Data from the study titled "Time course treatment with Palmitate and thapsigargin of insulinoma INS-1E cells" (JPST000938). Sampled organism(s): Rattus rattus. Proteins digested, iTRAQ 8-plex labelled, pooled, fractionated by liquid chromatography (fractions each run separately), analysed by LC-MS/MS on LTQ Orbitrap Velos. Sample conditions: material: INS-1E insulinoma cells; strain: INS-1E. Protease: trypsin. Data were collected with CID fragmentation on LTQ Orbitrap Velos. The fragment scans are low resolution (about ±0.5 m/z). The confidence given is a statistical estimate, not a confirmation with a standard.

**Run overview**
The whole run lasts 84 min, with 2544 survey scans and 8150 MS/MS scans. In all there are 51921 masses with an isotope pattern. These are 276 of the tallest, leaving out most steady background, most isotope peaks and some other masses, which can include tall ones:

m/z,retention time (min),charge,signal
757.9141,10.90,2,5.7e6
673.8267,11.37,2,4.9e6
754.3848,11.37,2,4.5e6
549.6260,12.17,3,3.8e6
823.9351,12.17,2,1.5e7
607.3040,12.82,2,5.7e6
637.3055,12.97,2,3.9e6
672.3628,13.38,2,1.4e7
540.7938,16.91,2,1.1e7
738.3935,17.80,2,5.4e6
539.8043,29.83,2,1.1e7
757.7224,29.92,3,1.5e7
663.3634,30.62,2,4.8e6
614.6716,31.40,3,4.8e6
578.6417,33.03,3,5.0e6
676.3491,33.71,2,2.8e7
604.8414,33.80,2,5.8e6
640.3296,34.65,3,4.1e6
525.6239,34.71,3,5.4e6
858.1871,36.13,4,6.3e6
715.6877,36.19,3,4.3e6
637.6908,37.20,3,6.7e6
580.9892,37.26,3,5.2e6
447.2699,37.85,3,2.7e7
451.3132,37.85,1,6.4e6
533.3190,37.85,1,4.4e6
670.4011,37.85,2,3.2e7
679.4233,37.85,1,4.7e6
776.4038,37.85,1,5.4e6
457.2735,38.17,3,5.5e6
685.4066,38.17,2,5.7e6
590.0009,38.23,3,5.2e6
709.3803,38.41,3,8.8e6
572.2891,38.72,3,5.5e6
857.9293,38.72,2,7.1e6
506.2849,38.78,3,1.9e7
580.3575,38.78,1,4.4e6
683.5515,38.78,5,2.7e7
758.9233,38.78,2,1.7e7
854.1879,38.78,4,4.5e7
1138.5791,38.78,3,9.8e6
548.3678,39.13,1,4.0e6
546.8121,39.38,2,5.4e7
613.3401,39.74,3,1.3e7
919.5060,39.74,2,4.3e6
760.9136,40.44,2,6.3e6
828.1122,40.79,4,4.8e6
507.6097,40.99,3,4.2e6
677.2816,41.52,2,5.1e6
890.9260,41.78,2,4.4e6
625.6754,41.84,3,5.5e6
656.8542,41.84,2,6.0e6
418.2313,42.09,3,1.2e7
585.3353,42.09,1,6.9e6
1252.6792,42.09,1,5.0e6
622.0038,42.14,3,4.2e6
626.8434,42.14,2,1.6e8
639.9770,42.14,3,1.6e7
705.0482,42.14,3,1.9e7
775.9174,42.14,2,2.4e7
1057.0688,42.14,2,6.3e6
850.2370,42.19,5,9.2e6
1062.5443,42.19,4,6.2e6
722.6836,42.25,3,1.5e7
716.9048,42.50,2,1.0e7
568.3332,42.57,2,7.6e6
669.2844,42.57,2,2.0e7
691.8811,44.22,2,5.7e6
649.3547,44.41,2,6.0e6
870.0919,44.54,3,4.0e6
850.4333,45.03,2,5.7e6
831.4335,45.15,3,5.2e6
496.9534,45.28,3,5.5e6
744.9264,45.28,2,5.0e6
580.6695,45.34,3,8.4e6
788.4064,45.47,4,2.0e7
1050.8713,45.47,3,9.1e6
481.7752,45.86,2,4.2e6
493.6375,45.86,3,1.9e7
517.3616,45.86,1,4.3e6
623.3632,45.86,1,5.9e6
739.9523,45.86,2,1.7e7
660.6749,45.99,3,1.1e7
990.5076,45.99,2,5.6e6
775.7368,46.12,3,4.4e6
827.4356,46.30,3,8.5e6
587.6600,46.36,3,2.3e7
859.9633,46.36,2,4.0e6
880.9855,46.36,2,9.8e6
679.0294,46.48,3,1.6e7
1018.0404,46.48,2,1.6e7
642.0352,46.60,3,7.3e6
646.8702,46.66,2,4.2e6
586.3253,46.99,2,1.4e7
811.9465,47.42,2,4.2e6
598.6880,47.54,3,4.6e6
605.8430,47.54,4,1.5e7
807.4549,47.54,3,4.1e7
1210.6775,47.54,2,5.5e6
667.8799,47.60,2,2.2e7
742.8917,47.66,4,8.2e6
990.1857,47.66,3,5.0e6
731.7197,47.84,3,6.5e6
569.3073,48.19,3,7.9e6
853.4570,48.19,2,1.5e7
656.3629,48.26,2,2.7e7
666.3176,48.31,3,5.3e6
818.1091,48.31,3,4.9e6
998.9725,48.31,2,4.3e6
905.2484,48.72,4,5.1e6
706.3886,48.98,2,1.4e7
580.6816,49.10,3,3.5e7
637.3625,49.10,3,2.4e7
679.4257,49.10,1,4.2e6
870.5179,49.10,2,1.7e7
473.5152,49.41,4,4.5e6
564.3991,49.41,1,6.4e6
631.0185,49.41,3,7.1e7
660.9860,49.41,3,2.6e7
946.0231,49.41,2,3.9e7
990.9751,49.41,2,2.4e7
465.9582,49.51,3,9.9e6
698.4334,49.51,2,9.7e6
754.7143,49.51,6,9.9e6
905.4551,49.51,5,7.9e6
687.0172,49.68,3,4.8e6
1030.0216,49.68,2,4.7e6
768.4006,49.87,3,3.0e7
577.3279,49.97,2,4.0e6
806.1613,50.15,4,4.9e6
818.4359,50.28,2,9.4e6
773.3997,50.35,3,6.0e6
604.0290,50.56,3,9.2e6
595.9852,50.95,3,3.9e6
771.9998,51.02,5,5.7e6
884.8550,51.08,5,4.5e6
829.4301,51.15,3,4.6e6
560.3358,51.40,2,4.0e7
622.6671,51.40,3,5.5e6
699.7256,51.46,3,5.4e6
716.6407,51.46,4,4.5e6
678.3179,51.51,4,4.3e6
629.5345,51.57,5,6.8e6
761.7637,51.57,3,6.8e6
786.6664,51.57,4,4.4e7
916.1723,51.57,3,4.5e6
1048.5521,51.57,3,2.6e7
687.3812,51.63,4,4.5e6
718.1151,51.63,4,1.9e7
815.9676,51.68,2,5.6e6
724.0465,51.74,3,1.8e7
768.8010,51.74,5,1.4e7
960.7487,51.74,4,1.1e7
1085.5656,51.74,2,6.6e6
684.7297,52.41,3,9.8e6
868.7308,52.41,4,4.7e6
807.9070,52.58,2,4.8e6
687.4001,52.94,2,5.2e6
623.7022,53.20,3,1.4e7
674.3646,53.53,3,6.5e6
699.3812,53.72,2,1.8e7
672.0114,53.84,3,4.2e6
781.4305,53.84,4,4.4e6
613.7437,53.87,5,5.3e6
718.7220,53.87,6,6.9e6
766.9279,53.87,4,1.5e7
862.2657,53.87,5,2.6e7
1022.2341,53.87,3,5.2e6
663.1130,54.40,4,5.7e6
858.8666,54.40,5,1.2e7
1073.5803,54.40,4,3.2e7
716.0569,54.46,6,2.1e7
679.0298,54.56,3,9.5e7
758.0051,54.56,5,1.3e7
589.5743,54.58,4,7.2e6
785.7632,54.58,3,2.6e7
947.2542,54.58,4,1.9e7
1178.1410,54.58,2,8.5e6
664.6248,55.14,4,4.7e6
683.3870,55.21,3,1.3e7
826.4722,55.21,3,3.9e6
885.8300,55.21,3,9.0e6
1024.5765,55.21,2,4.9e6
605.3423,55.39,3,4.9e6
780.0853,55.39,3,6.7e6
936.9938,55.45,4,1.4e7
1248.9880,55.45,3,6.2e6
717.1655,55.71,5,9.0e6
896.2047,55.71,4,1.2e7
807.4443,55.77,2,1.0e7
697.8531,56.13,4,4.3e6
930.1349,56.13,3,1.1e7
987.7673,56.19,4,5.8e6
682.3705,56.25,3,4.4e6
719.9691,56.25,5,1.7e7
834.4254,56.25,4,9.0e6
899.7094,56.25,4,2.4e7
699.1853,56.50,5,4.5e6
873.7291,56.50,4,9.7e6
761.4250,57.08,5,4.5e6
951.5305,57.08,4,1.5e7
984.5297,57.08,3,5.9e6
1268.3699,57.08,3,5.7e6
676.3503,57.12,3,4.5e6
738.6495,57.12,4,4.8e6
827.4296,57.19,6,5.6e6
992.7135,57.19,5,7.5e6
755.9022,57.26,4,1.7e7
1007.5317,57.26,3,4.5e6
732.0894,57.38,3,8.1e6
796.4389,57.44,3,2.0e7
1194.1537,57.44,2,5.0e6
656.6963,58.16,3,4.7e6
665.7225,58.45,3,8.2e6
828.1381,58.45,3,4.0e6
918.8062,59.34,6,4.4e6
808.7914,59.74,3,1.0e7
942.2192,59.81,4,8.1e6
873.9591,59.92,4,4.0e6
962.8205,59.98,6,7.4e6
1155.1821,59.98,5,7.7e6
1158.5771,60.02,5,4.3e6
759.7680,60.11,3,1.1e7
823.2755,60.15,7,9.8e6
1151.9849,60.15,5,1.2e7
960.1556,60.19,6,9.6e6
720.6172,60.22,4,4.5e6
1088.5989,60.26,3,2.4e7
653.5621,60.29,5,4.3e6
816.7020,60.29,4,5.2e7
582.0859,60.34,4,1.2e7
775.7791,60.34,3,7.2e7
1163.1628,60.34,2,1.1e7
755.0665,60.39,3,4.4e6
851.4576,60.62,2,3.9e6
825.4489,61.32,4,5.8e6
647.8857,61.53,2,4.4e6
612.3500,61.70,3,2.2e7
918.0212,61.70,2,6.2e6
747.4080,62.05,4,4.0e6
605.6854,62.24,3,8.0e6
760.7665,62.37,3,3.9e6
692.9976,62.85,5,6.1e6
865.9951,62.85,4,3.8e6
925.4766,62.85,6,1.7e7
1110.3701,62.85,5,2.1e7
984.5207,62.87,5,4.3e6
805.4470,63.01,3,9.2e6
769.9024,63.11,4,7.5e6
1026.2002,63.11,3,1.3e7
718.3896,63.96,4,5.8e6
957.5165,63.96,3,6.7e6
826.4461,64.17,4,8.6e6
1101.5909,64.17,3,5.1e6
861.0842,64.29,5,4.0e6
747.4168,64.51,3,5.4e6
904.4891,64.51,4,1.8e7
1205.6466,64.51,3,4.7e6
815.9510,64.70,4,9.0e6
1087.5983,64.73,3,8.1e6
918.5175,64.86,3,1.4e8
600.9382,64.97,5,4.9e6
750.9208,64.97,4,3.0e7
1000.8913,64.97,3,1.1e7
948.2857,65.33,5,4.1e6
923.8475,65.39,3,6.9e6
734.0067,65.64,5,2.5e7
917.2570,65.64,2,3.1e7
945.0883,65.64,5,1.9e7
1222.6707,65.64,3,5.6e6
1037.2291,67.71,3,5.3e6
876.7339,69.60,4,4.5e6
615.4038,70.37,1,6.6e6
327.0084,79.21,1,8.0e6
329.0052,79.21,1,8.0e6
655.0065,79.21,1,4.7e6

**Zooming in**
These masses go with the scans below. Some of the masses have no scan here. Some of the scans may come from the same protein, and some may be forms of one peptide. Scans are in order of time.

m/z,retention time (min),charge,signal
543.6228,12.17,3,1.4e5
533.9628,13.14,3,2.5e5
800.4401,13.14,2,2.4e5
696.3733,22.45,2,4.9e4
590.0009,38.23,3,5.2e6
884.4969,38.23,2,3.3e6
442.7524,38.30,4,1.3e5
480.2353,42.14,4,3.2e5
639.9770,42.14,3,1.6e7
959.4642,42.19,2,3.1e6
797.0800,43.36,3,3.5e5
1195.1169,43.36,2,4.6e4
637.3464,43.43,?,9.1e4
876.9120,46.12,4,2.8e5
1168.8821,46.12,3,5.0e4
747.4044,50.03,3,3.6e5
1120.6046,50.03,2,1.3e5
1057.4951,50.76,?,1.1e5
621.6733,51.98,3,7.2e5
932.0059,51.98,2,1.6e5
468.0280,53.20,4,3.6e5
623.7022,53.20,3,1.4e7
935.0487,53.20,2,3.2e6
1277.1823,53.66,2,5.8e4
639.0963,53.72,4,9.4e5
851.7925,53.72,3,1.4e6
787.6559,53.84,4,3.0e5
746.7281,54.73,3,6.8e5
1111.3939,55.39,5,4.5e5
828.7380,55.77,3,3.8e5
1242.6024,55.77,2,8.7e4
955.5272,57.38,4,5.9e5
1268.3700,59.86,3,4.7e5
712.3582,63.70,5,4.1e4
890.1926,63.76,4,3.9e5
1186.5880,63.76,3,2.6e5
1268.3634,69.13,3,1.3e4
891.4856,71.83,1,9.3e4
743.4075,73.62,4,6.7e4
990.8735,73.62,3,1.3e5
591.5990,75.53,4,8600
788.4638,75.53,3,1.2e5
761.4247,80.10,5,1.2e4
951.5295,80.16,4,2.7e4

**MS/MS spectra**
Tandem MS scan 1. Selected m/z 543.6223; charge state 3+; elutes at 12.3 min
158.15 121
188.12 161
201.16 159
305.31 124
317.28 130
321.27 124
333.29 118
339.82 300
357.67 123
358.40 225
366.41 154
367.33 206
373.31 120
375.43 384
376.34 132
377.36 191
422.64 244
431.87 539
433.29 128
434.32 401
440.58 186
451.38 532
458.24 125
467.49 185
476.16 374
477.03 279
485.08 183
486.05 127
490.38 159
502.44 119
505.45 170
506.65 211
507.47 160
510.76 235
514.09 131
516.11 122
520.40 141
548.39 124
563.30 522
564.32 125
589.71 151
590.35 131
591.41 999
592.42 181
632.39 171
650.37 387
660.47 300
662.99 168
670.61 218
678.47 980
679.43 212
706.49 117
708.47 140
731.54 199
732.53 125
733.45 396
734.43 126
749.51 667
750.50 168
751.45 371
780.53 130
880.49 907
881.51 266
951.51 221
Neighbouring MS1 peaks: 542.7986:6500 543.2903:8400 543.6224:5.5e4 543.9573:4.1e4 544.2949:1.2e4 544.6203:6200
Interpretation: (+304.21)-EESTEASAS(-18.01)K(+304.21) (moderate); (+304.21)-EESTEAS(-18.01)ASK(+304.21) (very weak)
From: Histocompatibility 13 (Predicted), isoform CRA_d (Hm13, A6KHP9, Rattus norvegicus)
Fragment annotation (first sequence): y4^2+ 339.82; y5^2+ 375.43; b5-H2O^2+ 431.87; b1 434.32; y1 451.38; b6^2+ 476.16; y7^2+ 490.38; b7-H2O^2+ 510.76; y2 520.40; b2 563.30; b2 isotope 564.32; y3 591.41; y3 isotope 592.42; b3-H2O 632.39; b3 650.37; y4-H2O 660.47; y4 678.47; y4 isotope 679.43; b4-H2O 733.45; b4-H2O isotope 734.43; y5 749.51; y5 isotope 750.50; b4 751.45; b5 880.49; b5 isotope 881.51; b6 951.51

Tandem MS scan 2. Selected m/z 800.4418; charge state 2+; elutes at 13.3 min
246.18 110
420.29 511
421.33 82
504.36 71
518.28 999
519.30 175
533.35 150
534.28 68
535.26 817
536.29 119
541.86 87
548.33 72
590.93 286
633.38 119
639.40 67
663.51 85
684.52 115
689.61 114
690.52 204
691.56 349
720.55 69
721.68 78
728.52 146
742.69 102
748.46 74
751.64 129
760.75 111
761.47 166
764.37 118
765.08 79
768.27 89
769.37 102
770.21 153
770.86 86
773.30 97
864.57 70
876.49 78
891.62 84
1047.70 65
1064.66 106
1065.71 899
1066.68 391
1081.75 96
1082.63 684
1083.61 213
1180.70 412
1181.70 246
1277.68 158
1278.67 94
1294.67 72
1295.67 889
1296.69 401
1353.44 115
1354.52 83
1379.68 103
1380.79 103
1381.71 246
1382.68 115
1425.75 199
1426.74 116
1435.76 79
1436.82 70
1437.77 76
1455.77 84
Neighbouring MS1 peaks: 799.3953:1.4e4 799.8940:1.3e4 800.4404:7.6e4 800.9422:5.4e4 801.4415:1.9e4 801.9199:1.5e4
Interpretation: (+304.21)-DDK(+304.21)DTIER (very strong)
From: Rac family small GTPase 3 (Rac3, M0R5T4, Rattus norvegicus)
Fragment annotation: b1 420.29; b1 isotope 421.33; y4 518.28; y4 isotope 519.30; b2 535.26; b2 isotope 536.29; b4^2+ 541.86; y7^2+ 590.93; y5 633.38; y6-H2O 1047.70; b4-H2O 1064.66; y6 1065.71; y6 isotope 1066.68; b4 1082.63; b4 isotope 1083.61; y7 1180.70; y7 isotope 1181.70; b7 1425.75; b7 isotope 1426.74

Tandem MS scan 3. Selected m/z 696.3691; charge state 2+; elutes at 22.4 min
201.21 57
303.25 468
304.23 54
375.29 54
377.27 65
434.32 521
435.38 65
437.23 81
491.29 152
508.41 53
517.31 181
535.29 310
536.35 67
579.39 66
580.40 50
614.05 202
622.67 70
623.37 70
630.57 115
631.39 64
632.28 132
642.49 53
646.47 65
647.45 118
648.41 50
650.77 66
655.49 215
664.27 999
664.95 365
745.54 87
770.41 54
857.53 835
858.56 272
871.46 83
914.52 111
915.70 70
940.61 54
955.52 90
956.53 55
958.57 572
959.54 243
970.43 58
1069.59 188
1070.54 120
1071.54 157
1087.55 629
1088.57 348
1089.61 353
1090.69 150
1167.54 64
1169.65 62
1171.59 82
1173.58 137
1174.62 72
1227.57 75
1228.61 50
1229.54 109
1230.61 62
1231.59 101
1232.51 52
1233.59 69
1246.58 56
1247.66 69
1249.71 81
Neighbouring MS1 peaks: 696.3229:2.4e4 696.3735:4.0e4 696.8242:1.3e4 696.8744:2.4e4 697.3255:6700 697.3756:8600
Interpretation: (+304.21)-ETPLTQDAGR (strong)
From: RAR-related orphan receptor A (Rora, A0ABK0M9J5, Rattus norvegicus)
Fragment annotation: y3 303.25; b1 434.32; b1 isotope 435.38; b2-H2O 517.31; b2 535.29; b2 isotope 536.35; b3 632.28; y6 647.45; y6 isotope 648.41; b4 745.54; y8 857.53; y8 isotope 858.56; y9-H2O 940.61; y9 958.57; y9 isotope 959.54; b7-H2O 1071.54; b7 1089.61; b7 isotope 1090.69

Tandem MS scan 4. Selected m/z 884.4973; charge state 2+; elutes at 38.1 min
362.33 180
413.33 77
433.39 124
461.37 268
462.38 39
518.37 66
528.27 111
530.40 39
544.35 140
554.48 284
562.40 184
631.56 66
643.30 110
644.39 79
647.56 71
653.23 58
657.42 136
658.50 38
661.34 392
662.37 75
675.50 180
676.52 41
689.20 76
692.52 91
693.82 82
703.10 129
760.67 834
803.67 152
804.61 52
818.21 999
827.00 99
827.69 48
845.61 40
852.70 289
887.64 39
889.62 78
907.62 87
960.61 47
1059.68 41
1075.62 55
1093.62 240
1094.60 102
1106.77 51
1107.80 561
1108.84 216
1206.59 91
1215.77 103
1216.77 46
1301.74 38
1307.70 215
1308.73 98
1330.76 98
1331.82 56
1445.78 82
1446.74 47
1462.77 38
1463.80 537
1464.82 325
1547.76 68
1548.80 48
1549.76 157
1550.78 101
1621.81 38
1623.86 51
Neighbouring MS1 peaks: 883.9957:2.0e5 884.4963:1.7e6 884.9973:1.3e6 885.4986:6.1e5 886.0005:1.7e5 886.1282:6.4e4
Interpretation: (+304.21)-GVTIK(+304.21)PTVDDD (very strong)
From: Eukaryotic translation initiation factor 2 subunit 3, X-linked (Eif2s3, P81795, Rattus norvegicus)
Fragment annotation: b1 362.33; a2 433.39; b2 461.37; b2 isotope 462.38; b3-H2O 544.35; b5^2+ 554.48; b3 562.40; y6-H2O 643.30; a4 647.56; b4-H2O 657.42; y6 661.34; y6 isotope 662.37; b4 675.50; b4 isotope 676.52; b8^2+ 703.10; b9^2+ 760.67; b10^2+ 818.21; y7-H2O 1075.62; y7 1093.62; y7 isotope 1094.60; b5 1107.80; b5 isotope 1108.84; y8 1206.59; y9 1307.70; y9 isotope 1308.73

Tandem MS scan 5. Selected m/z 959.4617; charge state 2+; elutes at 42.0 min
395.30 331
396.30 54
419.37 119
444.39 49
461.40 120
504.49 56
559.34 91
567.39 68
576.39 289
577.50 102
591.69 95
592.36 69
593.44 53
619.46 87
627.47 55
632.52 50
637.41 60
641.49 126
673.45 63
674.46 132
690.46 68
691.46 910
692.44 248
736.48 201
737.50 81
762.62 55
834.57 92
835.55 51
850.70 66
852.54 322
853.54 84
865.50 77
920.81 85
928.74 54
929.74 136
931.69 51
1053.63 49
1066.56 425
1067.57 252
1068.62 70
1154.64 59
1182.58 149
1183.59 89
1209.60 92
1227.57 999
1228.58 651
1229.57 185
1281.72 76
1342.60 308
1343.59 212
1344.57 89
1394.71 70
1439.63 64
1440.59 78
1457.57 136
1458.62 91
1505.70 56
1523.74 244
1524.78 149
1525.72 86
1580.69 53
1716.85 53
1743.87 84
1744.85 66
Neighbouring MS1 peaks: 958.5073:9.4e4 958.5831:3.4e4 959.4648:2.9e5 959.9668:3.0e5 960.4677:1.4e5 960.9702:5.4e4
Interpretation: (+304.21)-RDDGSW(+31.99)EVIEGYR (strong)
From: Glutamate dehydrogenase 1, mitochondrial (Glud1, P10860, Rattus norvegicus)
Fragment annotation: y3 395.30; y3 isotope 396.30; b1 461.40; b2-NH3 559.34; b2 576.39; b2 isotope 577.50; y5-H2O 619.46; y5 637.41; b8^2+ 641.49; b3-H2O 673.45; b3-NH3 674.46; b3 691.46; b3 isotope 692.44; y6 736.48; y6 isotope 737.50; y7 865.50; b6 1053.63; y8-NH3 1066.56; y8-NH3 isotope 1067.57; a7 1154.64; b7 1182.58; b7 isotope 1183.59; y10-H2O 1209.60; y10 1227.57; y10 isotope 1228.58; b8 1281.72; y11 1342.60; y11 isotope 1343.59; b9 1394.71; y12-H2O 1439.63; y12-NH3 1440.59; y12 1457.57; y12 isotope 1458.62; b10-H2O 1505.70; b10 1523.74; b10 isotope 1524.78; b11 1580.69; b12 1743.87; b12 isotope 1744.85

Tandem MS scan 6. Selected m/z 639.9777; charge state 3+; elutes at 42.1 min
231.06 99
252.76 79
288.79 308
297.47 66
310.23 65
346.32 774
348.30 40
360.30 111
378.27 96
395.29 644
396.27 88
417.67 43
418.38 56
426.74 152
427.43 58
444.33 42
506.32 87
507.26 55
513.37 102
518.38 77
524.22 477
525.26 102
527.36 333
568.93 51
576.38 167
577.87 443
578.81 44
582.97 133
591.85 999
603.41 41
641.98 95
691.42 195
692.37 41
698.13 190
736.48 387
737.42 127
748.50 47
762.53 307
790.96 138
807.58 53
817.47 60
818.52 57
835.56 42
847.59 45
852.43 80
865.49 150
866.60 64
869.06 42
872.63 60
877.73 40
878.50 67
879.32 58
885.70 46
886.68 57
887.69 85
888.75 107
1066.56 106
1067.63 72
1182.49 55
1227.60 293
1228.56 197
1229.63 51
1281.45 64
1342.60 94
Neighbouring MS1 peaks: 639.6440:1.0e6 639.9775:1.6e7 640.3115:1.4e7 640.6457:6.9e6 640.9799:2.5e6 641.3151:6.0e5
Same neutral mass as scan 5, at another charge and at about the same time. Shared peaks include that scan's b2, b3, b7, y3, y6, y7, y10 and y11.
Interpretation: (+304.21)-RDDGSW(+31.99)EVIEGYR (strong)
From: Glutamate dehydrogenase 1, mitochondrial (Glud1, P10860, Rattus norvegicus)
Fragment annotation: b1^2+ 231.06; b2^2+ 288.79; b3^2+ 346.32; y3-NH3 378.27; y3 395.29; y3 isotope 396.27; b5^2+ 418.38; y4-H2O 506.32; b6-H2O^2+ 518.38; y4 524.22; y4 isotope 525.26; b6^2+ 527.36; b2 576.38; b7-H2O^2+ 582.97; b7^2+ 591.85; b3 691.42; b3 isotope 692.37; b9^2+ 698.13; y6 736.48; y6 isotope 737.42; b4 748.50; b10^2+ 762.53; b11^2+ 790.96; b5-H2O 817.47; b5 835.56; y7 865.49; y7 isotope 866.60; b12^2+ 872.63; y8-NH3 1066.56; y8-NH3 isotope 1067.63; b7 1182.49; y10 1227.60; y10 isotope 1228.56; y11 1342.60

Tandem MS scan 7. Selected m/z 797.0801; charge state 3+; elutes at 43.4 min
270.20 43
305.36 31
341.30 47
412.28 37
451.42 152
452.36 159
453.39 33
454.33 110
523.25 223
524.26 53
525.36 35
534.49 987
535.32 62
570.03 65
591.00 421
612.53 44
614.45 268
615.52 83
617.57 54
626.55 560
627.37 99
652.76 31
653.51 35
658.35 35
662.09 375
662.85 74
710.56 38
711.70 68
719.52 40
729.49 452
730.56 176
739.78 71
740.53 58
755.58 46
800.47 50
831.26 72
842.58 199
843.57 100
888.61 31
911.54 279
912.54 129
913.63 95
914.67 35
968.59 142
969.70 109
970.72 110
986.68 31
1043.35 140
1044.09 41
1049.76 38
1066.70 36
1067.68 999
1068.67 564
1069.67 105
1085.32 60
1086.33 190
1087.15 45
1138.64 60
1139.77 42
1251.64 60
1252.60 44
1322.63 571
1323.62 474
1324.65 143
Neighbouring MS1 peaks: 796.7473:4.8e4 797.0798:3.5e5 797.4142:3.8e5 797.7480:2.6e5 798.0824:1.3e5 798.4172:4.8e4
Interpretation: (+304.21)-M(+15.99)APYQGPDAAPGALDYK(+304.21) (very strong)
From: Alpha-actinin-4 (Actn4, Q9QXQ0, Rattus norvegicus)
Fragment annotation: y1 451.42; b1 452.36; b1 isotope 453.39; b2 523.25; b2 isotope 524.26; y7^2+ 534.49; y8^2+ 570.03; b8^2+ 591.00; y2 614.45; y2 isotope 615.52; b9^2+ 626.55; b10^2+ 662.09; b11^2+ 710.56; y11^2+ 711.70; y3 729.49; y3 isotope 730.56; y4 842.58; y4 isotope 843.57; b15^2+ 888.61; b5 911.54; b5 isotope 912.54; y5 913.63; y5 isotope 914.67; b6 968.59; y6 970.72; y7-H2O 1049.76; y7 1067.68; y7 isotope 1068.67; y8 1138.64; y8 isotope 1139.77; b9 1251.64; b9 isotope 1252.60; b10 1322.63; b10 isotope 1323.62

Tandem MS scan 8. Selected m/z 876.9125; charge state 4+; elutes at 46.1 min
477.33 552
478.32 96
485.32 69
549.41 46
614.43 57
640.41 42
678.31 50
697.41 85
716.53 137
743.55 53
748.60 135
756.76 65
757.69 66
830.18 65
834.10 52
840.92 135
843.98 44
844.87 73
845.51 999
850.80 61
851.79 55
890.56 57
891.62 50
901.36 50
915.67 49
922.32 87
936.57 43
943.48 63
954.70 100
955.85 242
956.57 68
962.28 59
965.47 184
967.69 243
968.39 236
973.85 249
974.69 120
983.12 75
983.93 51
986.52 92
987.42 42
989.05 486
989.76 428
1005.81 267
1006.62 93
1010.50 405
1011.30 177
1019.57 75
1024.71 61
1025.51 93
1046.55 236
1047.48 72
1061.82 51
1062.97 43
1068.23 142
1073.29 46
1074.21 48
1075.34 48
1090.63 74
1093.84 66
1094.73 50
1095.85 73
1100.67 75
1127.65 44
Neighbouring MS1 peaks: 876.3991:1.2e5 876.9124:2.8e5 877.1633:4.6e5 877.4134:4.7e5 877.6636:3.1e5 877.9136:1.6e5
Interpretation: (+304.21)-GDYGPPGREM(+15.99)DTARTPLSEAEFEEIM(+15.99)NR (very strong)
From: Cleavage and polyadenylation specificity factor subunit 6 (Cpsf6, A6IGS9, Rattus norvegicus)
Fragment annotation: b2 477.33; b2 isotope 478.32; y4 549.41; b3 640.41; y5 678.31; b4 697.41; b11^2+ 748.60; y25^3+ 955.85; b24^3+ 986.52; y17^2+ 1005.81; y26^3+ 1010.50; b17^2+ 1068.23

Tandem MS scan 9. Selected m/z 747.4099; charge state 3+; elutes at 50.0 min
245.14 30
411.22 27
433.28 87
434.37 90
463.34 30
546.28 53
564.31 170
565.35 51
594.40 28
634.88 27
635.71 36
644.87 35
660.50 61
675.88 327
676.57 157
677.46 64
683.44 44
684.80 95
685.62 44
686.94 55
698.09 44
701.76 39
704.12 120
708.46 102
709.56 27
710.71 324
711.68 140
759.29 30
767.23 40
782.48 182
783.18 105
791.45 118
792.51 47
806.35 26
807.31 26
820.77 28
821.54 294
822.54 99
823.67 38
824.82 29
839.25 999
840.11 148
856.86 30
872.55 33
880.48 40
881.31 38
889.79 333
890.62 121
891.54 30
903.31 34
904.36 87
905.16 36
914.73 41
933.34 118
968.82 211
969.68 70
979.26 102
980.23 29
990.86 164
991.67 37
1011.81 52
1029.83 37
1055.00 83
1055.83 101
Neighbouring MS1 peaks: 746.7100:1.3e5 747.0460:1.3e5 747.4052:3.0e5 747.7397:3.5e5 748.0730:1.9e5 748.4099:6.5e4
Interpretation: (+304.21)-EC(+57.02)NLPK(+304.21)VNITSDEL (strong)
From: Multiple inositol polyphosphate phosphatase 1 (Minpp1, O35217, Rattus norvegicus)
Fragment annotation: b1 434.37; y4 463.34; y5 564.31; y5 isotope 565.35; b2 594.40; b6^2+ 675.88; b3 708.46; b3 isotope 709.56; y10^2+ 710.71; y11^2+ 767.23; b8^2+ 782.48; y7 791.45; y7 isotope 792.51; b4 821.54; b4 isotope 822.54; b9^2+ 839.25; y8-H2O 872.55; b10^2+ 889.79; y13^2+ 904.36; b11^2+ 933.34; b12^2+ 990.86; b13^2+ 1055.00

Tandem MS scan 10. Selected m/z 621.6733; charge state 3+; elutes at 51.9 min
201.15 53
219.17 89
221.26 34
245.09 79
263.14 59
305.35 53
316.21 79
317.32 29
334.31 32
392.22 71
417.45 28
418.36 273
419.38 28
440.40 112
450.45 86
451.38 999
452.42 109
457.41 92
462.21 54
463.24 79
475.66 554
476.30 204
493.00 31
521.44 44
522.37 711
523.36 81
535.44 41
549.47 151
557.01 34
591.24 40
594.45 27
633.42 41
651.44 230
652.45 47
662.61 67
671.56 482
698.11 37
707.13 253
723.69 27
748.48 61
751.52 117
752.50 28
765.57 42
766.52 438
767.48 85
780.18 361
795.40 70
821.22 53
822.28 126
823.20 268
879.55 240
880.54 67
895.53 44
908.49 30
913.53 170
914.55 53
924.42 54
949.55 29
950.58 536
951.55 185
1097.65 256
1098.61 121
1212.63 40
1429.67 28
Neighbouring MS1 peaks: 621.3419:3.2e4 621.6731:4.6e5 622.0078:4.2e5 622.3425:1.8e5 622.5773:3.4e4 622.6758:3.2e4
Interpretation: (+304.21)-LGFEQAFDEAK(+304.21) (very strong)
From: Rho guanine nucleotide exchange factor 17 (Arhgef17, A0A0G2JXT9, Rattus norvegicus)
Fragment annotation: b1 418.36; b1 isotope 419.38; b5^2+ 440.40; y1 451.38; y1 isotope 452.42; y5^2+ or b2-H2O 457.41; b6^2+ 475.66; y6^2+ 493.00; y2 522.37; y2 isotope 523.36; b7^2+ 549.47; y7^2+ 557.01; a3 594.45; y3-H2O 633.42; y3 651.44; y3 isotope 652.45; b9^2+ 671.56; b10^2+ 707.13; y10^2+ 723.69; y4-H2O 748.48; b4 751.52; b4 isotope 752.50; y4 766.52; y4 isotope 767.48; b5 879.55; b5 isotope 880.54; y5-H2O 895.53; y5 913.53; y5 isotope 914.55; b6 950.58; b6 isotope 951.55; b7 1097.65; b7 isotope 1098.61; b8 1212.63

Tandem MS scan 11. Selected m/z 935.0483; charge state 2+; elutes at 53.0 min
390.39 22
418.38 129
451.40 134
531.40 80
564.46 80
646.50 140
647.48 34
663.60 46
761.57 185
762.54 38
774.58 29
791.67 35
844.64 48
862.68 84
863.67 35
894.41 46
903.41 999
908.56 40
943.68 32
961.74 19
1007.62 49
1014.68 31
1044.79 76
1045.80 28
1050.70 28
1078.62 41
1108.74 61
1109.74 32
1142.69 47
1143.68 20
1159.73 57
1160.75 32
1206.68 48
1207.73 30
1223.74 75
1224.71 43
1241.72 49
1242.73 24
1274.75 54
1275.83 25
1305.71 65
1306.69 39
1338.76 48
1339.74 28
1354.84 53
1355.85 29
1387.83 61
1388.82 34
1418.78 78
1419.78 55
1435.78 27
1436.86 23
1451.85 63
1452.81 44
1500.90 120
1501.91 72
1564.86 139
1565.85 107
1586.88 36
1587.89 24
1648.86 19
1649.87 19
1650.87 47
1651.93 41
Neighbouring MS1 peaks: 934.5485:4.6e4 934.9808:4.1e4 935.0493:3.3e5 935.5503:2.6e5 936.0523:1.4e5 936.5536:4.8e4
Interpretation: (+304.21)-LIDDM(+15.99)VAQVLK(+304.21) (very strong)
From: Isocitrate dehydrogenase [NADP], mitochondrial (Idh2, P56574, Rattus norvegicus)
Fragment annotation: a1 390.39; b1 418.38; y1 451.40; b2 531.40; y2 564.46; b3 646.50; b3 isotope 647.48; y3 663.60; b4 761.57; b4 isotope 762.54; y4-NH3 774.58; y4 791.67; y5-H2O 844.64; y5 862.68; y5 isotope 863.67; b5 908.56; y6-H2O 943.68; y6 961.74; b6 1007.62; a7 1050.70; b7 1078.62; y7 1108.74; y7 isotope 1109.74; b8 1206.68; b8 isotope 1207.73; y8 1223.74; y8 isotope 1224.71; b9 1305.71; b9 isotope 1306.69; y9 1338.76; y9 isotope 1339.74; b10 1418.78; b10 isotope 1419.78; y10 1451.85; y10 isotope 1452.81

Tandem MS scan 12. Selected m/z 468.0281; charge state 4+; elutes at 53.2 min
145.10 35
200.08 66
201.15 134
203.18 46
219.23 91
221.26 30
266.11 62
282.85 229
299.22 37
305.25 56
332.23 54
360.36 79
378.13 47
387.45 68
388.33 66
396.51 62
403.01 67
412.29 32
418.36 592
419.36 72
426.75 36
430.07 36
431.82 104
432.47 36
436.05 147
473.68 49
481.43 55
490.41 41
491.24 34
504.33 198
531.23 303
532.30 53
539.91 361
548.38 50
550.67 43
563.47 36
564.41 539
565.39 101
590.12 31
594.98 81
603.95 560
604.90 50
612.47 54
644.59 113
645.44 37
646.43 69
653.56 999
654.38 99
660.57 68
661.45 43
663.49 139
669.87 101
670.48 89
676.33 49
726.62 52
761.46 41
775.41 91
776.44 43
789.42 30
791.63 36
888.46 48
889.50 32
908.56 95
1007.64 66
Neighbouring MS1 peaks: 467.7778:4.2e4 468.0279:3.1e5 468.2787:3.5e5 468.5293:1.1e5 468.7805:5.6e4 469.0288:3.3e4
Same neutral mass as scan 11, in a different charge state and at about the same time. Shared peaks include scan 11's b1, b4, b5, b6, y2, y3 and y4.
Interpretation: (+304.21)-LIDDM(+15.99)VAQVLK(+304.21) (very strong)
From: Isocitrate dehydrogenase [NADP], mitochondrial (Idh2, P56574, Rattus norvegicus)
Fragment annotation: y2^2+ 282.85; y3^2+ 332.23; b1 418.36; b1 isotope 419.36; y5^2+ 431.82; y6^2+ 481.43; b6^2+ 504.33; b7-H2O^2+ or b2 531.23; b7^2+ 539.91; y2 564.41; y2 isotope 565.39; b8-H2O^2+ 594.98; b8^2+ 603.95; y8^2+ 612.47; b9-H2O^2+ 644.59; b9^2+ 653.56; y3 663.49; y9^2+ 669.87; y10^2+ 726.62; b4 761.46; y4 791.63; b5 908.56; b6 1007.64

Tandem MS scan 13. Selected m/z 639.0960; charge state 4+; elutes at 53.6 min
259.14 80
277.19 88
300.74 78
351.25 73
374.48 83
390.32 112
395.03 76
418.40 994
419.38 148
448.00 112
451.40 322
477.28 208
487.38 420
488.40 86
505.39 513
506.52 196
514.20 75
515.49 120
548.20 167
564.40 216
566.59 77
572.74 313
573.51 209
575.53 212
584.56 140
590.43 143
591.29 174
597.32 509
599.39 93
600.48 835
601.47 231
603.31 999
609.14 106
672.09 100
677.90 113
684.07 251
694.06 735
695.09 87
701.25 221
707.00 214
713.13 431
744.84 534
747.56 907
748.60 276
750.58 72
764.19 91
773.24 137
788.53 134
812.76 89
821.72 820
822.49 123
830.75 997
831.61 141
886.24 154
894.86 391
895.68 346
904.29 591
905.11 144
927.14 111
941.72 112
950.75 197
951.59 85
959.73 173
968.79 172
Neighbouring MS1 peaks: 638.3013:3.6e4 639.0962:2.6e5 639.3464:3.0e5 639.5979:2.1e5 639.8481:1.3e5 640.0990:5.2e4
Interpretation: (+304.21)-ISIEM(+15.99)N(+0.98)GTLEDQLSHLK(+304.21) (moderate)
From: Alpha-actinin-4 (Actn4, Q9QXQ0, Rattus norvegicus), if the peptide is right
Fragment annotation: y3^2+ 351.25; a1 390.32; y4^2+ 395.03; b1 418.40; b1 isotope 419.38; y1 451.40; b2-H2O 487.38; b2-H2O isotope 488.40; b2 505.39; b2 isotope 506.52; y6^2+ 515.49; y2 564.40; b8-H2O^2+ 575.53; b8^2+ 584.56; a3 590.43; b3-H2O 600.48; b3-H2O isotope 601.47; y13^3+ 603.31; y15^3+ 684.07; y9^2+ 694.06; y16^3+ 713.13; y10^2+ 744.84; b4 747.56; b4 isotope 748.60; y11^2+ 773.24; y4 788.53; y12^2+ 830.75; y13^2+ 904.29; b14^2+ 927.14; y14^2+ 968.79

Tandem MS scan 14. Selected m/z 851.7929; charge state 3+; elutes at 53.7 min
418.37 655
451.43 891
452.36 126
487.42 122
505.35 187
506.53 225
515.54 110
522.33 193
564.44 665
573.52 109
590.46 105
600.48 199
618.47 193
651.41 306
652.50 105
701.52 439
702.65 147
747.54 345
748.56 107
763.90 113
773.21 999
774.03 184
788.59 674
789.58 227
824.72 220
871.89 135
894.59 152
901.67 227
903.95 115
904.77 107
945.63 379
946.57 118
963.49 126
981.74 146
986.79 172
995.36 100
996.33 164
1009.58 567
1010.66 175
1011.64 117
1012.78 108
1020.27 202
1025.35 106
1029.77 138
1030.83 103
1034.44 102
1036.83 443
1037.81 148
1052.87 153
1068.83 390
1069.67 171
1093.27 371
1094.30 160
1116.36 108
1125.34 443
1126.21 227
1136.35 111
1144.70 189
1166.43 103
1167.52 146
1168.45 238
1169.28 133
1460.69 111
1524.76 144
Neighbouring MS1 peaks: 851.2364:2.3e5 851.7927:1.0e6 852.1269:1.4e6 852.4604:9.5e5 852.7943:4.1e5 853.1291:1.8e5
Interpretation: (+304.21)-ISIEM(+15.99)N(+0.98)GTLEDQLSHLK(+304.21) (very strong)
From: Alpha-actinin-4 (Actn4, Q9QXQ0, Rattus norvegicus)
Fragment annotation: b1 418.37; y1 451.43; y1 isotope 452.36; b2-H2O 487.42; b2 505.35; y6^2+ 515.54; y2 564.44; a3 590.46; b3-H2O 600.48; b3 618.47; y3 701.52; y3 isotope 702.65; b4 747.54; b4 isotope 748.56; y11^2+ 773.21; y4 788.59; y4 isotope 789.58; b5 894.59; y5 901.67; y13^2+ 903.95; b15-H2O^2+ 986.79; b6 1009.58; b6 isotope 1010.66; y15^2+ 1025.35; y6 1029.77; y6 isotope 1030.83; y16^2+ 1068.83; y7 1144.70; b8 1167.52; b11 1524.76

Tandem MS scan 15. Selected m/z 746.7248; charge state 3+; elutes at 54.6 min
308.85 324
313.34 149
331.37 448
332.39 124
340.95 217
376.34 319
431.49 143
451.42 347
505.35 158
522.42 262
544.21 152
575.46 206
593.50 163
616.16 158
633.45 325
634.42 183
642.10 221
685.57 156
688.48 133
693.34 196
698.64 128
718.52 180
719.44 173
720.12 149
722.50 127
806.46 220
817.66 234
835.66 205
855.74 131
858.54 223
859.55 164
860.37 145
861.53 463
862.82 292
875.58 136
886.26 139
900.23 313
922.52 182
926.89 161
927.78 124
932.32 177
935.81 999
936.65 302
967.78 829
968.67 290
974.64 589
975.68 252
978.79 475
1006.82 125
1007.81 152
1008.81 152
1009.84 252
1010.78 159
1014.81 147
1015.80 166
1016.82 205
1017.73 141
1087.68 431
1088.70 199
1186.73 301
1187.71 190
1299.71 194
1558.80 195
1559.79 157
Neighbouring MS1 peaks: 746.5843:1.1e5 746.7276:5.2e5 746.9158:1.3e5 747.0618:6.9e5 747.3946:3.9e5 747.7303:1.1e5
Interpretation: (+304.21)-AEENLLLVLGSDM(+15.99)SDRR (very strong)
From: Conserved oligomeric Golgi complex subunit 4 (Cog4, A6IZ72, Rattus norvegicus)
Fragment annotation: y2-H2O 313.34; y2 331.37; y5^2+ 340.95; b1 376.34; b5^2+ 431.49; b2 505.35; b11^2+ 722.50; y15-H2O^2+ 858.54; b5 861.53; y16^2+ 932.32; b6 974.64; b6 isotope 975.68; b7 1087.68; b7 isotope 1088.70; b8 1186.73; b8 isotope 1187.71; b9 1299.71; b12 1558.80; b12 isotope 1559.79

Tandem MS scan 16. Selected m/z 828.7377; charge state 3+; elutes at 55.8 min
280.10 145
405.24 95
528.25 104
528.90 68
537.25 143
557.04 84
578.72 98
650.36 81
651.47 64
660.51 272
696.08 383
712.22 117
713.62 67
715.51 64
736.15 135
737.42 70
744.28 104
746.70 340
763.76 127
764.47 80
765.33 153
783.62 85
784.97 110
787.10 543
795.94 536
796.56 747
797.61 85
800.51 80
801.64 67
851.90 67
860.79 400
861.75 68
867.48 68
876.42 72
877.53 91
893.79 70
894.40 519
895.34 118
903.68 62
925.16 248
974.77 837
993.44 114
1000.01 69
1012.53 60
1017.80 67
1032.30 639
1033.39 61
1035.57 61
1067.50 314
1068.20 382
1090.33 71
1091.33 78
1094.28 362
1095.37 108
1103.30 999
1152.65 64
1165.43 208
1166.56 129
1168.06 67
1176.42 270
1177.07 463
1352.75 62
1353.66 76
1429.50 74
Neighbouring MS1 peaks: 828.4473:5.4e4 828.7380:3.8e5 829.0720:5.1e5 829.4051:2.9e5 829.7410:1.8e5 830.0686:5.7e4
Interpretation: (+304.21)-SRGFGFVTYATVEEVDAAM(+15.99)N (very strong)
From: Heterogeneous nuclear ribonucleoprotein A1 (Hnrnpa1, P04256, Rattus norvegicus)
Fragment annotation: y2 280.10; b5^2+ or y4-NH3 405.24; b7^2+ 528.25; y5 537.25; b8^2+ 578.72; b9^2+ 660.51; b10^2+ 696.08; b11-H2O^2+ 737.42; b11^2+ 746.70; y7 765.33; b12-H2O^2+ 787.10; b12^2+ 795.94; b13^2+ 860.79; y8-H2O 876.42; y8 894.40; y8 isotope 895.34; b14^2+ 925.16; b15^2+ 974.77; y9 993.44; b16^2+ 1032.30; b17^2+ 1067.50; b18-H2O^2+ 1094.28; b18^2+ 1103.30; y11 1165.43; y11 isotope 1166.56; b19^2+ 1177.07; y13 1429.50

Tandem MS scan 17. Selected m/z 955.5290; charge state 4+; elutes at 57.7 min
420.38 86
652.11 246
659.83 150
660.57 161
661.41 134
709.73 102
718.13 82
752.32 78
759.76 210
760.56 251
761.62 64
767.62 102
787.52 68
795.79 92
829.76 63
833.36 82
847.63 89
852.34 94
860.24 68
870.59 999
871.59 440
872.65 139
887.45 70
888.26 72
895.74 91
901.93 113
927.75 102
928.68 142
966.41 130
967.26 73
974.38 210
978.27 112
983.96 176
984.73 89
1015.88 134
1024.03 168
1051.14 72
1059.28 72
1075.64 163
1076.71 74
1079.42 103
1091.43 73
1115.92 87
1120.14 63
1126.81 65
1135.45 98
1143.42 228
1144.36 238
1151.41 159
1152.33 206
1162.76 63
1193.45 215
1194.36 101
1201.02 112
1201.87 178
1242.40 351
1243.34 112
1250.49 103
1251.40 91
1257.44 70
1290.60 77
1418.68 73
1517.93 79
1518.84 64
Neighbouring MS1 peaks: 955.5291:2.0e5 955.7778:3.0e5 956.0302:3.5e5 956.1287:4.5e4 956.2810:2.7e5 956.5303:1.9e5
Interpretation: unidentified

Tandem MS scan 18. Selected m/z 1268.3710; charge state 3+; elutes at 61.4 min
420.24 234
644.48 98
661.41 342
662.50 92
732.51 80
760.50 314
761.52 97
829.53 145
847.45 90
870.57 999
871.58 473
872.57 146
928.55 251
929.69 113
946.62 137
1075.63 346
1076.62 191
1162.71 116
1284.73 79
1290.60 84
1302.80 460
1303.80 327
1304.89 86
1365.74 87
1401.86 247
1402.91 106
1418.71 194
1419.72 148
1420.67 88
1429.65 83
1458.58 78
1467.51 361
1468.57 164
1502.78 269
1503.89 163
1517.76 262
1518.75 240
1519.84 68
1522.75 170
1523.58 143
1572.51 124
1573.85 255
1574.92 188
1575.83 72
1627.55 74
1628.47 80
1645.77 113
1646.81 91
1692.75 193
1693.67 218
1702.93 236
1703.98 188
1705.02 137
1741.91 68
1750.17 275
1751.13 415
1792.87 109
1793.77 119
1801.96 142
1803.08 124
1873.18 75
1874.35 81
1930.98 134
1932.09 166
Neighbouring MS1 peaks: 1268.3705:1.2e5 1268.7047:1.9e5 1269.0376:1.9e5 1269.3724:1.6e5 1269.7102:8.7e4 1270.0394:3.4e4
Interpretation: (+304.21)-DLQVSVESQQVQQVEVEATVK(+304.21)PELTAALR (very strong)
From: Peripherin (Prph, P21807, Rattus norvegicus)
Fragment annotation: b1 420.24; y6 644.48; b3 661.41; b3 isotope 662.50; b4 760.50; b4 isotope 761.52; b5-H2O 829.53; b5 847.45; y8 870.57; y8 isotope 871.58; b6-H2O 928.55; b6-H2O isotope 929.69; b6 946.62; b7 1075.63; b7 isotope 1076.62; b8 1162.71; y9-H2O 1284.73; b9 1290.60; y9 1302.80; y9 isotope 1303.80; y10 1401.86; y10 isotope 1402.91; b10 1418.71; b10 isotope 1419.72; y23^2+ 1429.65; b21-H2O^2+ 1458.58; b21^2+ 1467.51; y11 1502.78; y11 isotope 1503.89; b11 1517.76; b11 isotope 1518.75; y25^2+ 1522.75; y12 1573.85; y12 isotope 1574.92; b12 1645.77; b12 isotope 1646.81; y28^2+ 1692.75; y13 1702.93; y13 isotope 1703.98; y14 1801.96; y14 isotope 1803.08; b14 1873.18; b14 isotope 1874.35; y15 1930.98; y15 isotope 1932.09

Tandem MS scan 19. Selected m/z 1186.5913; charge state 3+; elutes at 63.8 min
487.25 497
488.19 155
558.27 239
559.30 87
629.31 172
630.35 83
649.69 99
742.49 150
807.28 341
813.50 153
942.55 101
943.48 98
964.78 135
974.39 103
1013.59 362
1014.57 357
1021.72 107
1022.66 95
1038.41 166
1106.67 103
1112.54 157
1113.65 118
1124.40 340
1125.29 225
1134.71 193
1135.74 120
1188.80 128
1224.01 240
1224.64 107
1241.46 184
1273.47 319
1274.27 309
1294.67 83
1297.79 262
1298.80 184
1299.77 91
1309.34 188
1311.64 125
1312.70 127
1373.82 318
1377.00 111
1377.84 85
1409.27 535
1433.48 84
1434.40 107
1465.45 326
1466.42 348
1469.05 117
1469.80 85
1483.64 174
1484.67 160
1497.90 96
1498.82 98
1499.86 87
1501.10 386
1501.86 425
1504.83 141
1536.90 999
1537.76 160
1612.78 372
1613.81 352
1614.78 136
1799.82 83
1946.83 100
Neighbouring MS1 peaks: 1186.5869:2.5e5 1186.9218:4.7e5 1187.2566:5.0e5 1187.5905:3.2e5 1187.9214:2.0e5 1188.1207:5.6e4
Interpretation: (+304.21)-LRATFAGLYSLDM(+15.99)GEEGDQAVAEALAAPSHF (very strong)
From: Glutathione synthetase (Gss, P46413, Rattus norvegicus)
Fragment annotation: y4 487.25; y4 isotope 488.19; y5 558.27; y5 isotope 559.30; y6 629.31; y6 isotope 630.35; b9^2+ 649.69; y7 or y15^2+ 742.49; y16^2+ or b12^2+ 807.28; y8 813.50; y9 942.55; y10 1013.59; b7 1021.72; b16^2+ 1038.41; a8 1106.67; y11 1112.54; y11 isotope 1113.65; b18^2+ 1124.40; b8 1134.71; b8 isotope 1135.74; b20^2+ 1224.01; b21^2+ 1273.47; y13-NH3 1294.67; b9 or y25^2+ 1297.79; y13 1311.64; y13 isotope 1312.70; b25^2+ 1465.45; y15 1483.64; y15 isotope 1484.67; b11 1497.90; b11 isotope 1498.82; b26^2+ 1501.10; y16 1612.78; y16 isotope 1613.81

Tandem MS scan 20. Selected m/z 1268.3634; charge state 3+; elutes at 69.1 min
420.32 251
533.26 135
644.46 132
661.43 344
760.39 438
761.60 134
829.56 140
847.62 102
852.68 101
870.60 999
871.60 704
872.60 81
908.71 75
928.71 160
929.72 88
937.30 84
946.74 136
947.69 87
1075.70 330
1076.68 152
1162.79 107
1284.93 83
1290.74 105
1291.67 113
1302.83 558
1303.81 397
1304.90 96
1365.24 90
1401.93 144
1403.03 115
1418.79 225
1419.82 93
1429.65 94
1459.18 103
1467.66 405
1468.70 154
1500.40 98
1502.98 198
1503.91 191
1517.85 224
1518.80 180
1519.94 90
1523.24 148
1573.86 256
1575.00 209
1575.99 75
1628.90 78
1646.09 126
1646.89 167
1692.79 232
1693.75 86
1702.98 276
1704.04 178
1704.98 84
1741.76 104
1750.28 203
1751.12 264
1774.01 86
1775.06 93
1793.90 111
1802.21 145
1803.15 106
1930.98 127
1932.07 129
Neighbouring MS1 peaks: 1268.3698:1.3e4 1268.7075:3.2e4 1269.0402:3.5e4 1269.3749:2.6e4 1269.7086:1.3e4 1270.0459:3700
Same precursor as scan 18, but 8 min later. Recurring here: scan 18's y9, y10, y11, y12, y13, y14, y23^2+ and y28^2+.
Interpretation: (+304.21)-DLQVSVESQQVQQVEVEATVK(+304.21)PELTAALR (very strong)
From: Peripherin (Prph, P21807, Rattus norvegicus)
Fragment annotation: b1 420.32; b2 533.26; y6 644.46; b3 661.43; b4 760.39; b5-H2O 829.56; b5 847.62; y8 870.60; y8 isotope 871.60; b14^2+ 937.30; b6 946.74; b6 isotope 947.69; b7 1075.70; b7 isotope 1076.68; b8 1162.79; y9-H2O 1284.93; b9 1290.74; y9 1302.83; y9 isotope 1303.81; y22^2+ 1365.24; y10 1401.93; y10 isotope 1403.03; b10 1418.79; b10 isotope 1419.82; y23^2+ 1429.65; b21^2+ 1467.66; y11 1502.98; y11 isotope 1503.91; b11 1517.85; b11 isotope 1518.80; y12 1573.86; y12 isotope 1575.00; b12-NH3 1628.90; y28^2+ 1692.79; y13 1702.98; y13 isotope 1704.04; b13 1774.01; b13 isotope 1775.06; y14 1802.21; y14 isotope 1803.15

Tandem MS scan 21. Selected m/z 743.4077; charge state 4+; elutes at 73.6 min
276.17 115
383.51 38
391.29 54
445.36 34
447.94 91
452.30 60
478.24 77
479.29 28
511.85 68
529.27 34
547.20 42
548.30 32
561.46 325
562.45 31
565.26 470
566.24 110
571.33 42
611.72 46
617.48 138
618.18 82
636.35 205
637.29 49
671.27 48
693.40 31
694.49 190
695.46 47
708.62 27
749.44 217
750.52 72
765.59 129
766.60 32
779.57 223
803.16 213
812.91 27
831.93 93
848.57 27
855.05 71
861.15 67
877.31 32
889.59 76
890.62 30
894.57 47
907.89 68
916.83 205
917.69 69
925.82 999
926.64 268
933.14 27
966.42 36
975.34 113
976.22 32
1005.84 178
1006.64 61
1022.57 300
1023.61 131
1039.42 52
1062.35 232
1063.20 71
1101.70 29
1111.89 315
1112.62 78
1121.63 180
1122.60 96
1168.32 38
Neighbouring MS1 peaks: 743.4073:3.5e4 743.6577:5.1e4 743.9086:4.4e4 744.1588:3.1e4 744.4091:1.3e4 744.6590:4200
Interpretation: (+304.21)-FIEAEQVPELEAVLHLVIASSDTR (very strong)
From: Ecm29 proteasome adaptor and scaffold (Ecpas, A0A8I6A123, Rattus norvegicus)
Fragment annotation: y2 276.17; y3 391.29; b5^2+ 447.94; b1 452.30; y4 478.24; y4 isotope 479.29; b7^2+ 561.46; y5 565.26; y5 isotope 566.24; y17^3+ 617.48; y6 636.35; y6 isotope 637.29; b3 694.49; b3 isotope 695.46; y7 749.44; y7 isotope 750.52; b4 765.59; b4 isotope 766.60; y8 848.57; b5 894.57; y17^2+ 925.82; y18^2+ 975.34; b15^2+ 1005.84; b6 1022.57; b6 isotope 1023.61; b16^2+ 1062.35; b17^2+ 1111.89; b7 1121.63; b7 isotope 1122.60; b18^2+ 1168.32

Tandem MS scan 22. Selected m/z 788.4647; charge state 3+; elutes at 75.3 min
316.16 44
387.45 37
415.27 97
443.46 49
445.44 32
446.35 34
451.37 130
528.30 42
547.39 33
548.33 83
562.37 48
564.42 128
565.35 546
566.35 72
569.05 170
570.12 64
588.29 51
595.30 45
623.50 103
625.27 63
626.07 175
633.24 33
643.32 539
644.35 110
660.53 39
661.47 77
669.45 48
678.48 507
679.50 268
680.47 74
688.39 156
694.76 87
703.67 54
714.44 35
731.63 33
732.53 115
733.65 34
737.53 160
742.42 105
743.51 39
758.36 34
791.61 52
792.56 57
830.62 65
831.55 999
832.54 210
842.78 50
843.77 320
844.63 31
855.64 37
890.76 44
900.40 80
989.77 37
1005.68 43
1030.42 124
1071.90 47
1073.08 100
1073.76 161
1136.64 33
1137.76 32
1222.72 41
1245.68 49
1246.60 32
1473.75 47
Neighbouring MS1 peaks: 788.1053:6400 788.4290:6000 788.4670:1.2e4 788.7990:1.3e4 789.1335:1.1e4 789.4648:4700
Interpretation: (+304.21)-VNDVVPW(+31.99)VLDVILNK(+304.21) (strong)
From: Ecm29 proteasome adaptor and scaffold (Ecpas, A0A8I6A123, Rattus norvegicus)
Fragment annotation: y1 451.37; y2-H2O 547.39; y2-NH3 548.33; y2 565.35; y2 isotope 566.35; b8^2+ 623.50; y3-H2O 660.53; y3-NH3 661.47; y3 678.48; y3 isotope 679.50; b4-H2O 714.44; b4 732.53; b4 isotope 733.65; b10^2+ 737.53; y4 791.61; b5 831.55; b5 isotope 832.54; b12^2+ 843.77; y5 890.76; y6 1005.68; b8 1245.68; b8 isotope 1246.60; b10 1473.75

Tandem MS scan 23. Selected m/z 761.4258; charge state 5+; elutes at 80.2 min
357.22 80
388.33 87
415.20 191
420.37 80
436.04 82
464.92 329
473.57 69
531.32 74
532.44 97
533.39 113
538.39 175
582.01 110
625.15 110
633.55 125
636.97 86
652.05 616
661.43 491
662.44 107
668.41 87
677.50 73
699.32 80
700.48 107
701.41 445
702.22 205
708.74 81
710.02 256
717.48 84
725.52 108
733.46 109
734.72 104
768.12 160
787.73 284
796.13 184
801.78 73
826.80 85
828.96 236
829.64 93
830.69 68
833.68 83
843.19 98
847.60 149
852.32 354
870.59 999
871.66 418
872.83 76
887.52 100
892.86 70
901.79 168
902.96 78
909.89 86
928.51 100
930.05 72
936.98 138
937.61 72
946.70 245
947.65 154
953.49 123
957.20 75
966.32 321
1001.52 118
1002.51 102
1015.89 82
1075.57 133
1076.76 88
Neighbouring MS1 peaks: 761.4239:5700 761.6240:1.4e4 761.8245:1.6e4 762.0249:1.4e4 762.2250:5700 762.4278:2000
Same neutral mass as scan 18, at another charge, but 19 min later. The peaks in common include that scan's b1, b3, b5, b6, b7 and y8.
Interpretation: (+304.21)-DLQVSVESQQVQQVEVEATVK(+304.21)PELTAALR (very strong)
From: Peripherin (Prph, P21807, Rattus norvegicus)
Fragment annotation: b1 420.37; y8^2+ 436.04; y5 531.32; b2 533.39; a3 633.55; y9^2+ 652.05; b3 661.43; b3 isotope 662.44; y16^3+ 677.50; y12^2+ 787.73; b5 847.60; y13^2+ 852.32; y8 870.59; y8 isotope 871.66; y14^2+ 901.79; b14^2+ 936.98; b6 946.70; b6 isotope 947.65; y15-H2O^2+ 957.20; y15^2+ 966.32; b15^2+ 1001.52; y16^2+ 1015.89; b7 1075.57; b7 isotope 1076.76

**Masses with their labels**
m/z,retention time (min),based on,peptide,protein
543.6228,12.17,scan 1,(+304.21)-EESTEASAS(-18.01)K(+304.21) (site uncertain),Hm13
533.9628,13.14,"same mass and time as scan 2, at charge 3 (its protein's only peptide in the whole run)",(+304.21)-DDK(+304.21)DTIER,Rac3 (rests on one peptide)
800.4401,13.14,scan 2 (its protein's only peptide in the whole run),(+304.21)-DDK(+304.21)DTIER,Rac3 (rests on one peptide)
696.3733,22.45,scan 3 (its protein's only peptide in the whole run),(+304.21)-ETPLTQDAGR,Rora (rests on one peptide)
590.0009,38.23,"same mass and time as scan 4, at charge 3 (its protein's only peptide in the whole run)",(+304.21)-GVTIK(+304.21)PTVDDD,Eif2s3 (rests on one peptide)
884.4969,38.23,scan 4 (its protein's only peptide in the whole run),(+304.21)-GVTIK(+304.21)PTVDDD,Eif2s3 (rests on one peptide)
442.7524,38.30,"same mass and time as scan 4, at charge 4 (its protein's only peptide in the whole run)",(+304.21)-GVTIK(+304.21)PTVDDD,Eif2s3 (rests on one peptide)
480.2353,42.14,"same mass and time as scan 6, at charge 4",(+304.21)-RDDGSW(+31.99)EVIEGYR,Glud1
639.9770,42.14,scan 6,(+304.21)-RDDGSW(+31.99)EVIEGYR,Glud1
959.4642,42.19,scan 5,(+304.21)-RDDGSW(+31.99)EVIEGYR,Glud1
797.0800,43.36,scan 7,(+304.21)-M(+15.99)APYQGPDAAPGALDYK(+304.21),Actn4
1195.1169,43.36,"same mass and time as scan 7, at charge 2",(+304.21)-M(+15.99)APYQGPDAAPGALDYK(+304.21),Actn4
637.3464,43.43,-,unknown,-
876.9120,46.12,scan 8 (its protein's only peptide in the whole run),(+304.21)-GDYGPPGREM(+15.99)DTARTPLSEAEFEEIM(+15.99)NR,Cpsf6 (rests on one peptide)
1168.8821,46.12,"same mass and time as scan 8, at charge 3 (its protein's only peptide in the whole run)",(+304.21)-GDYGPPGREM(+15.99)DTARTPLSEAEFEEIM(+15.99)NR,Cpsf6 (rests on one peptide)
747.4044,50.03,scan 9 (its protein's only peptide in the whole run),(+304.21)-EC(+57.02)NLPK(+304.21)VNITSDEL,Minpp1 (rests on one peptide)
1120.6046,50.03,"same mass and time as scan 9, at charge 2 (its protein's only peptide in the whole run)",(+304.21)-EC(+57.02)NLPK(+304.21)VNITSDEL,Minpp1 (rests on one peptide)
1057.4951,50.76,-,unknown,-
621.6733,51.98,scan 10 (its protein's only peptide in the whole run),(+304.21)-LGFEQAFDEAK(+304.21),Arhgef17 (rests on one peptide)
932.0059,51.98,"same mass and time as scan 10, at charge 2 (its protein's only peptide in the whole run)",(+304.21)-LGFEQAFDEAK(+304.21),Arhgef17 (rests on one peptide)
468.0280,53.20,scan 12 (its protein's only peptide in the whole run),(+304.21)-LIDDM(+15.99)VAQVLK(+304.21),Idh2 (rests on one peptide)
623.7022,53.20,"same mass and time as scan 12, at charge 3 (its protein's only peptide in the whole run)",(+304.21)-LIDDM(+15.99)VAQVLK(+304.21),Idh2 (rests on one peptide)
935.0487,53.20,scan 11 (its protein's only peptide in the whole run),(+304.21)-LIDDM(+15.99)VAQVLK(+304.21),Idh2 (rests on one peptide)
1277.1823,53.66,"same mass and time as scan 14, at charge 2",(+304.21)-ISIEM(+15.99)N(+0.98)GTLEDQLSHLK(+304.21),Actn4
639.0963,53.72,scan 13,(+304.21)-ISIEM(+15.99)N(+0.98)GTLEDQLSHLK(+304.21) (uncertain),"Actn4, if the peptide is right"
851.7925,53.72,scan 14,(+304.21)-ISIEM(+15.99)N(+0.98)GTLEDQLSHLK(+304.21),Actn4
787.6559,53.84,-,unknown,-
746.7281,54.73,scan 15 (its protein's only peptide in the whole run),(+304.21)-AEENLLLVLGSDM(+15.99)SDRR,Cog4 (rests on one peptide)
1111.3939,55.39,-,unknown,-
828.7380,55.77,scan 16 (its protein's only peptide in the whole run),(+304.21)-SRGFGFVTYATVEEVDAAM(+15.99)N,Hnrnpa1 (rests on one peptide)
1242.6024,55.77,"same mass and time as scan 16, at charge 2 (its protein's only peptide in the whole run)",(+304.21)-SRGFGFVTYATVEEVDAAM(+15.99)N,Hnrnpa1 (rests on one peptide)
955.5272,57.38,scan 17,unknown,-
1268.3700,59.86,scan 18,(+304.21)-DLQVSVESQQVQQVEVEATVK(+304.21)PELTAALR,Prph
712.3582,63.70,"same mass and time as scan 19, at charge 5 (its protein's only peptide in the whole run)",(+304.21)-LRATFAGLYSLDM(+15.99)GEEGDQAVAEALAAPSHF,Gss (rests on one peptide)
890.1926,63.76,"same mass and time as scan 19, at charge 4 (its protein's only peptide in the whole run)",(+304.21)-LRATFAGLYSLDM(+15.99)GEEGDQAVAEALAAPSHF,Gss (rests on one peptide)
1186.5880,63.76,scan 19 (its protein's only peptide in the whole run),(+304.21)-LRATFAGLYSLDM(+15.99)GEEGDQAVAEALAAPSHF,Gss (rests on one peptide)
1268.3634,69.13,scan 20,(+304.21)-DLQVSVESQQVQQVEVEATVK(+304.21)PELTAALR,Prph
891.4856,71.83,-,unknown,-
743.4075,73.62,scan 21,(+304.21)-FIEAEQVPELEAVLHLVIASSDTR,Ecpas
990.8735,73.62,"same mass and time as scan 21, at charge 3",(+304.21)-FIEAEQVPELEAVLHLVIASSDTR,Ecpas
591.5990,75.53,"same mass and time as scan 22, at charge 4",(+304.21)-VNDVVPW(+31.99)VLDVILNK(+304.21),Ecpas
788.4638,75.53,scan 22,(+304.21)-VNDVVPW(+31.99)VLDVILNK(+304.21),Ecpas
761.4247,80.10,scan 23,(+304.21)-DLQVSVESQQVQQVEVEATVK(+304.21)PELTAALR,Prph
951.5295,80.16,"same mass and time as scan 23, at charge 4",(+304.21)-DLQVSVESQQVQQVEVEATVK(+304.21)PELTAALR,Prph

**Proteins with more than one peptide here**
- Scans 7 and 14: 2 peptides of Alpha-actinin-4 (Actn4, Q9QXQ0, Rattus norvegicus). These scans cover residues 675-691 and 883-899 of its 911 residues. Scan 13 may belong here too.
- Scans 21 and 22: 2 peptides of Ecm29 proteasome adaptor and scaffold (Ecpas, A0A8I6A123, Rattus norvegicus). These scans cover residues 289-312 and 974-988 of its 1884 residues.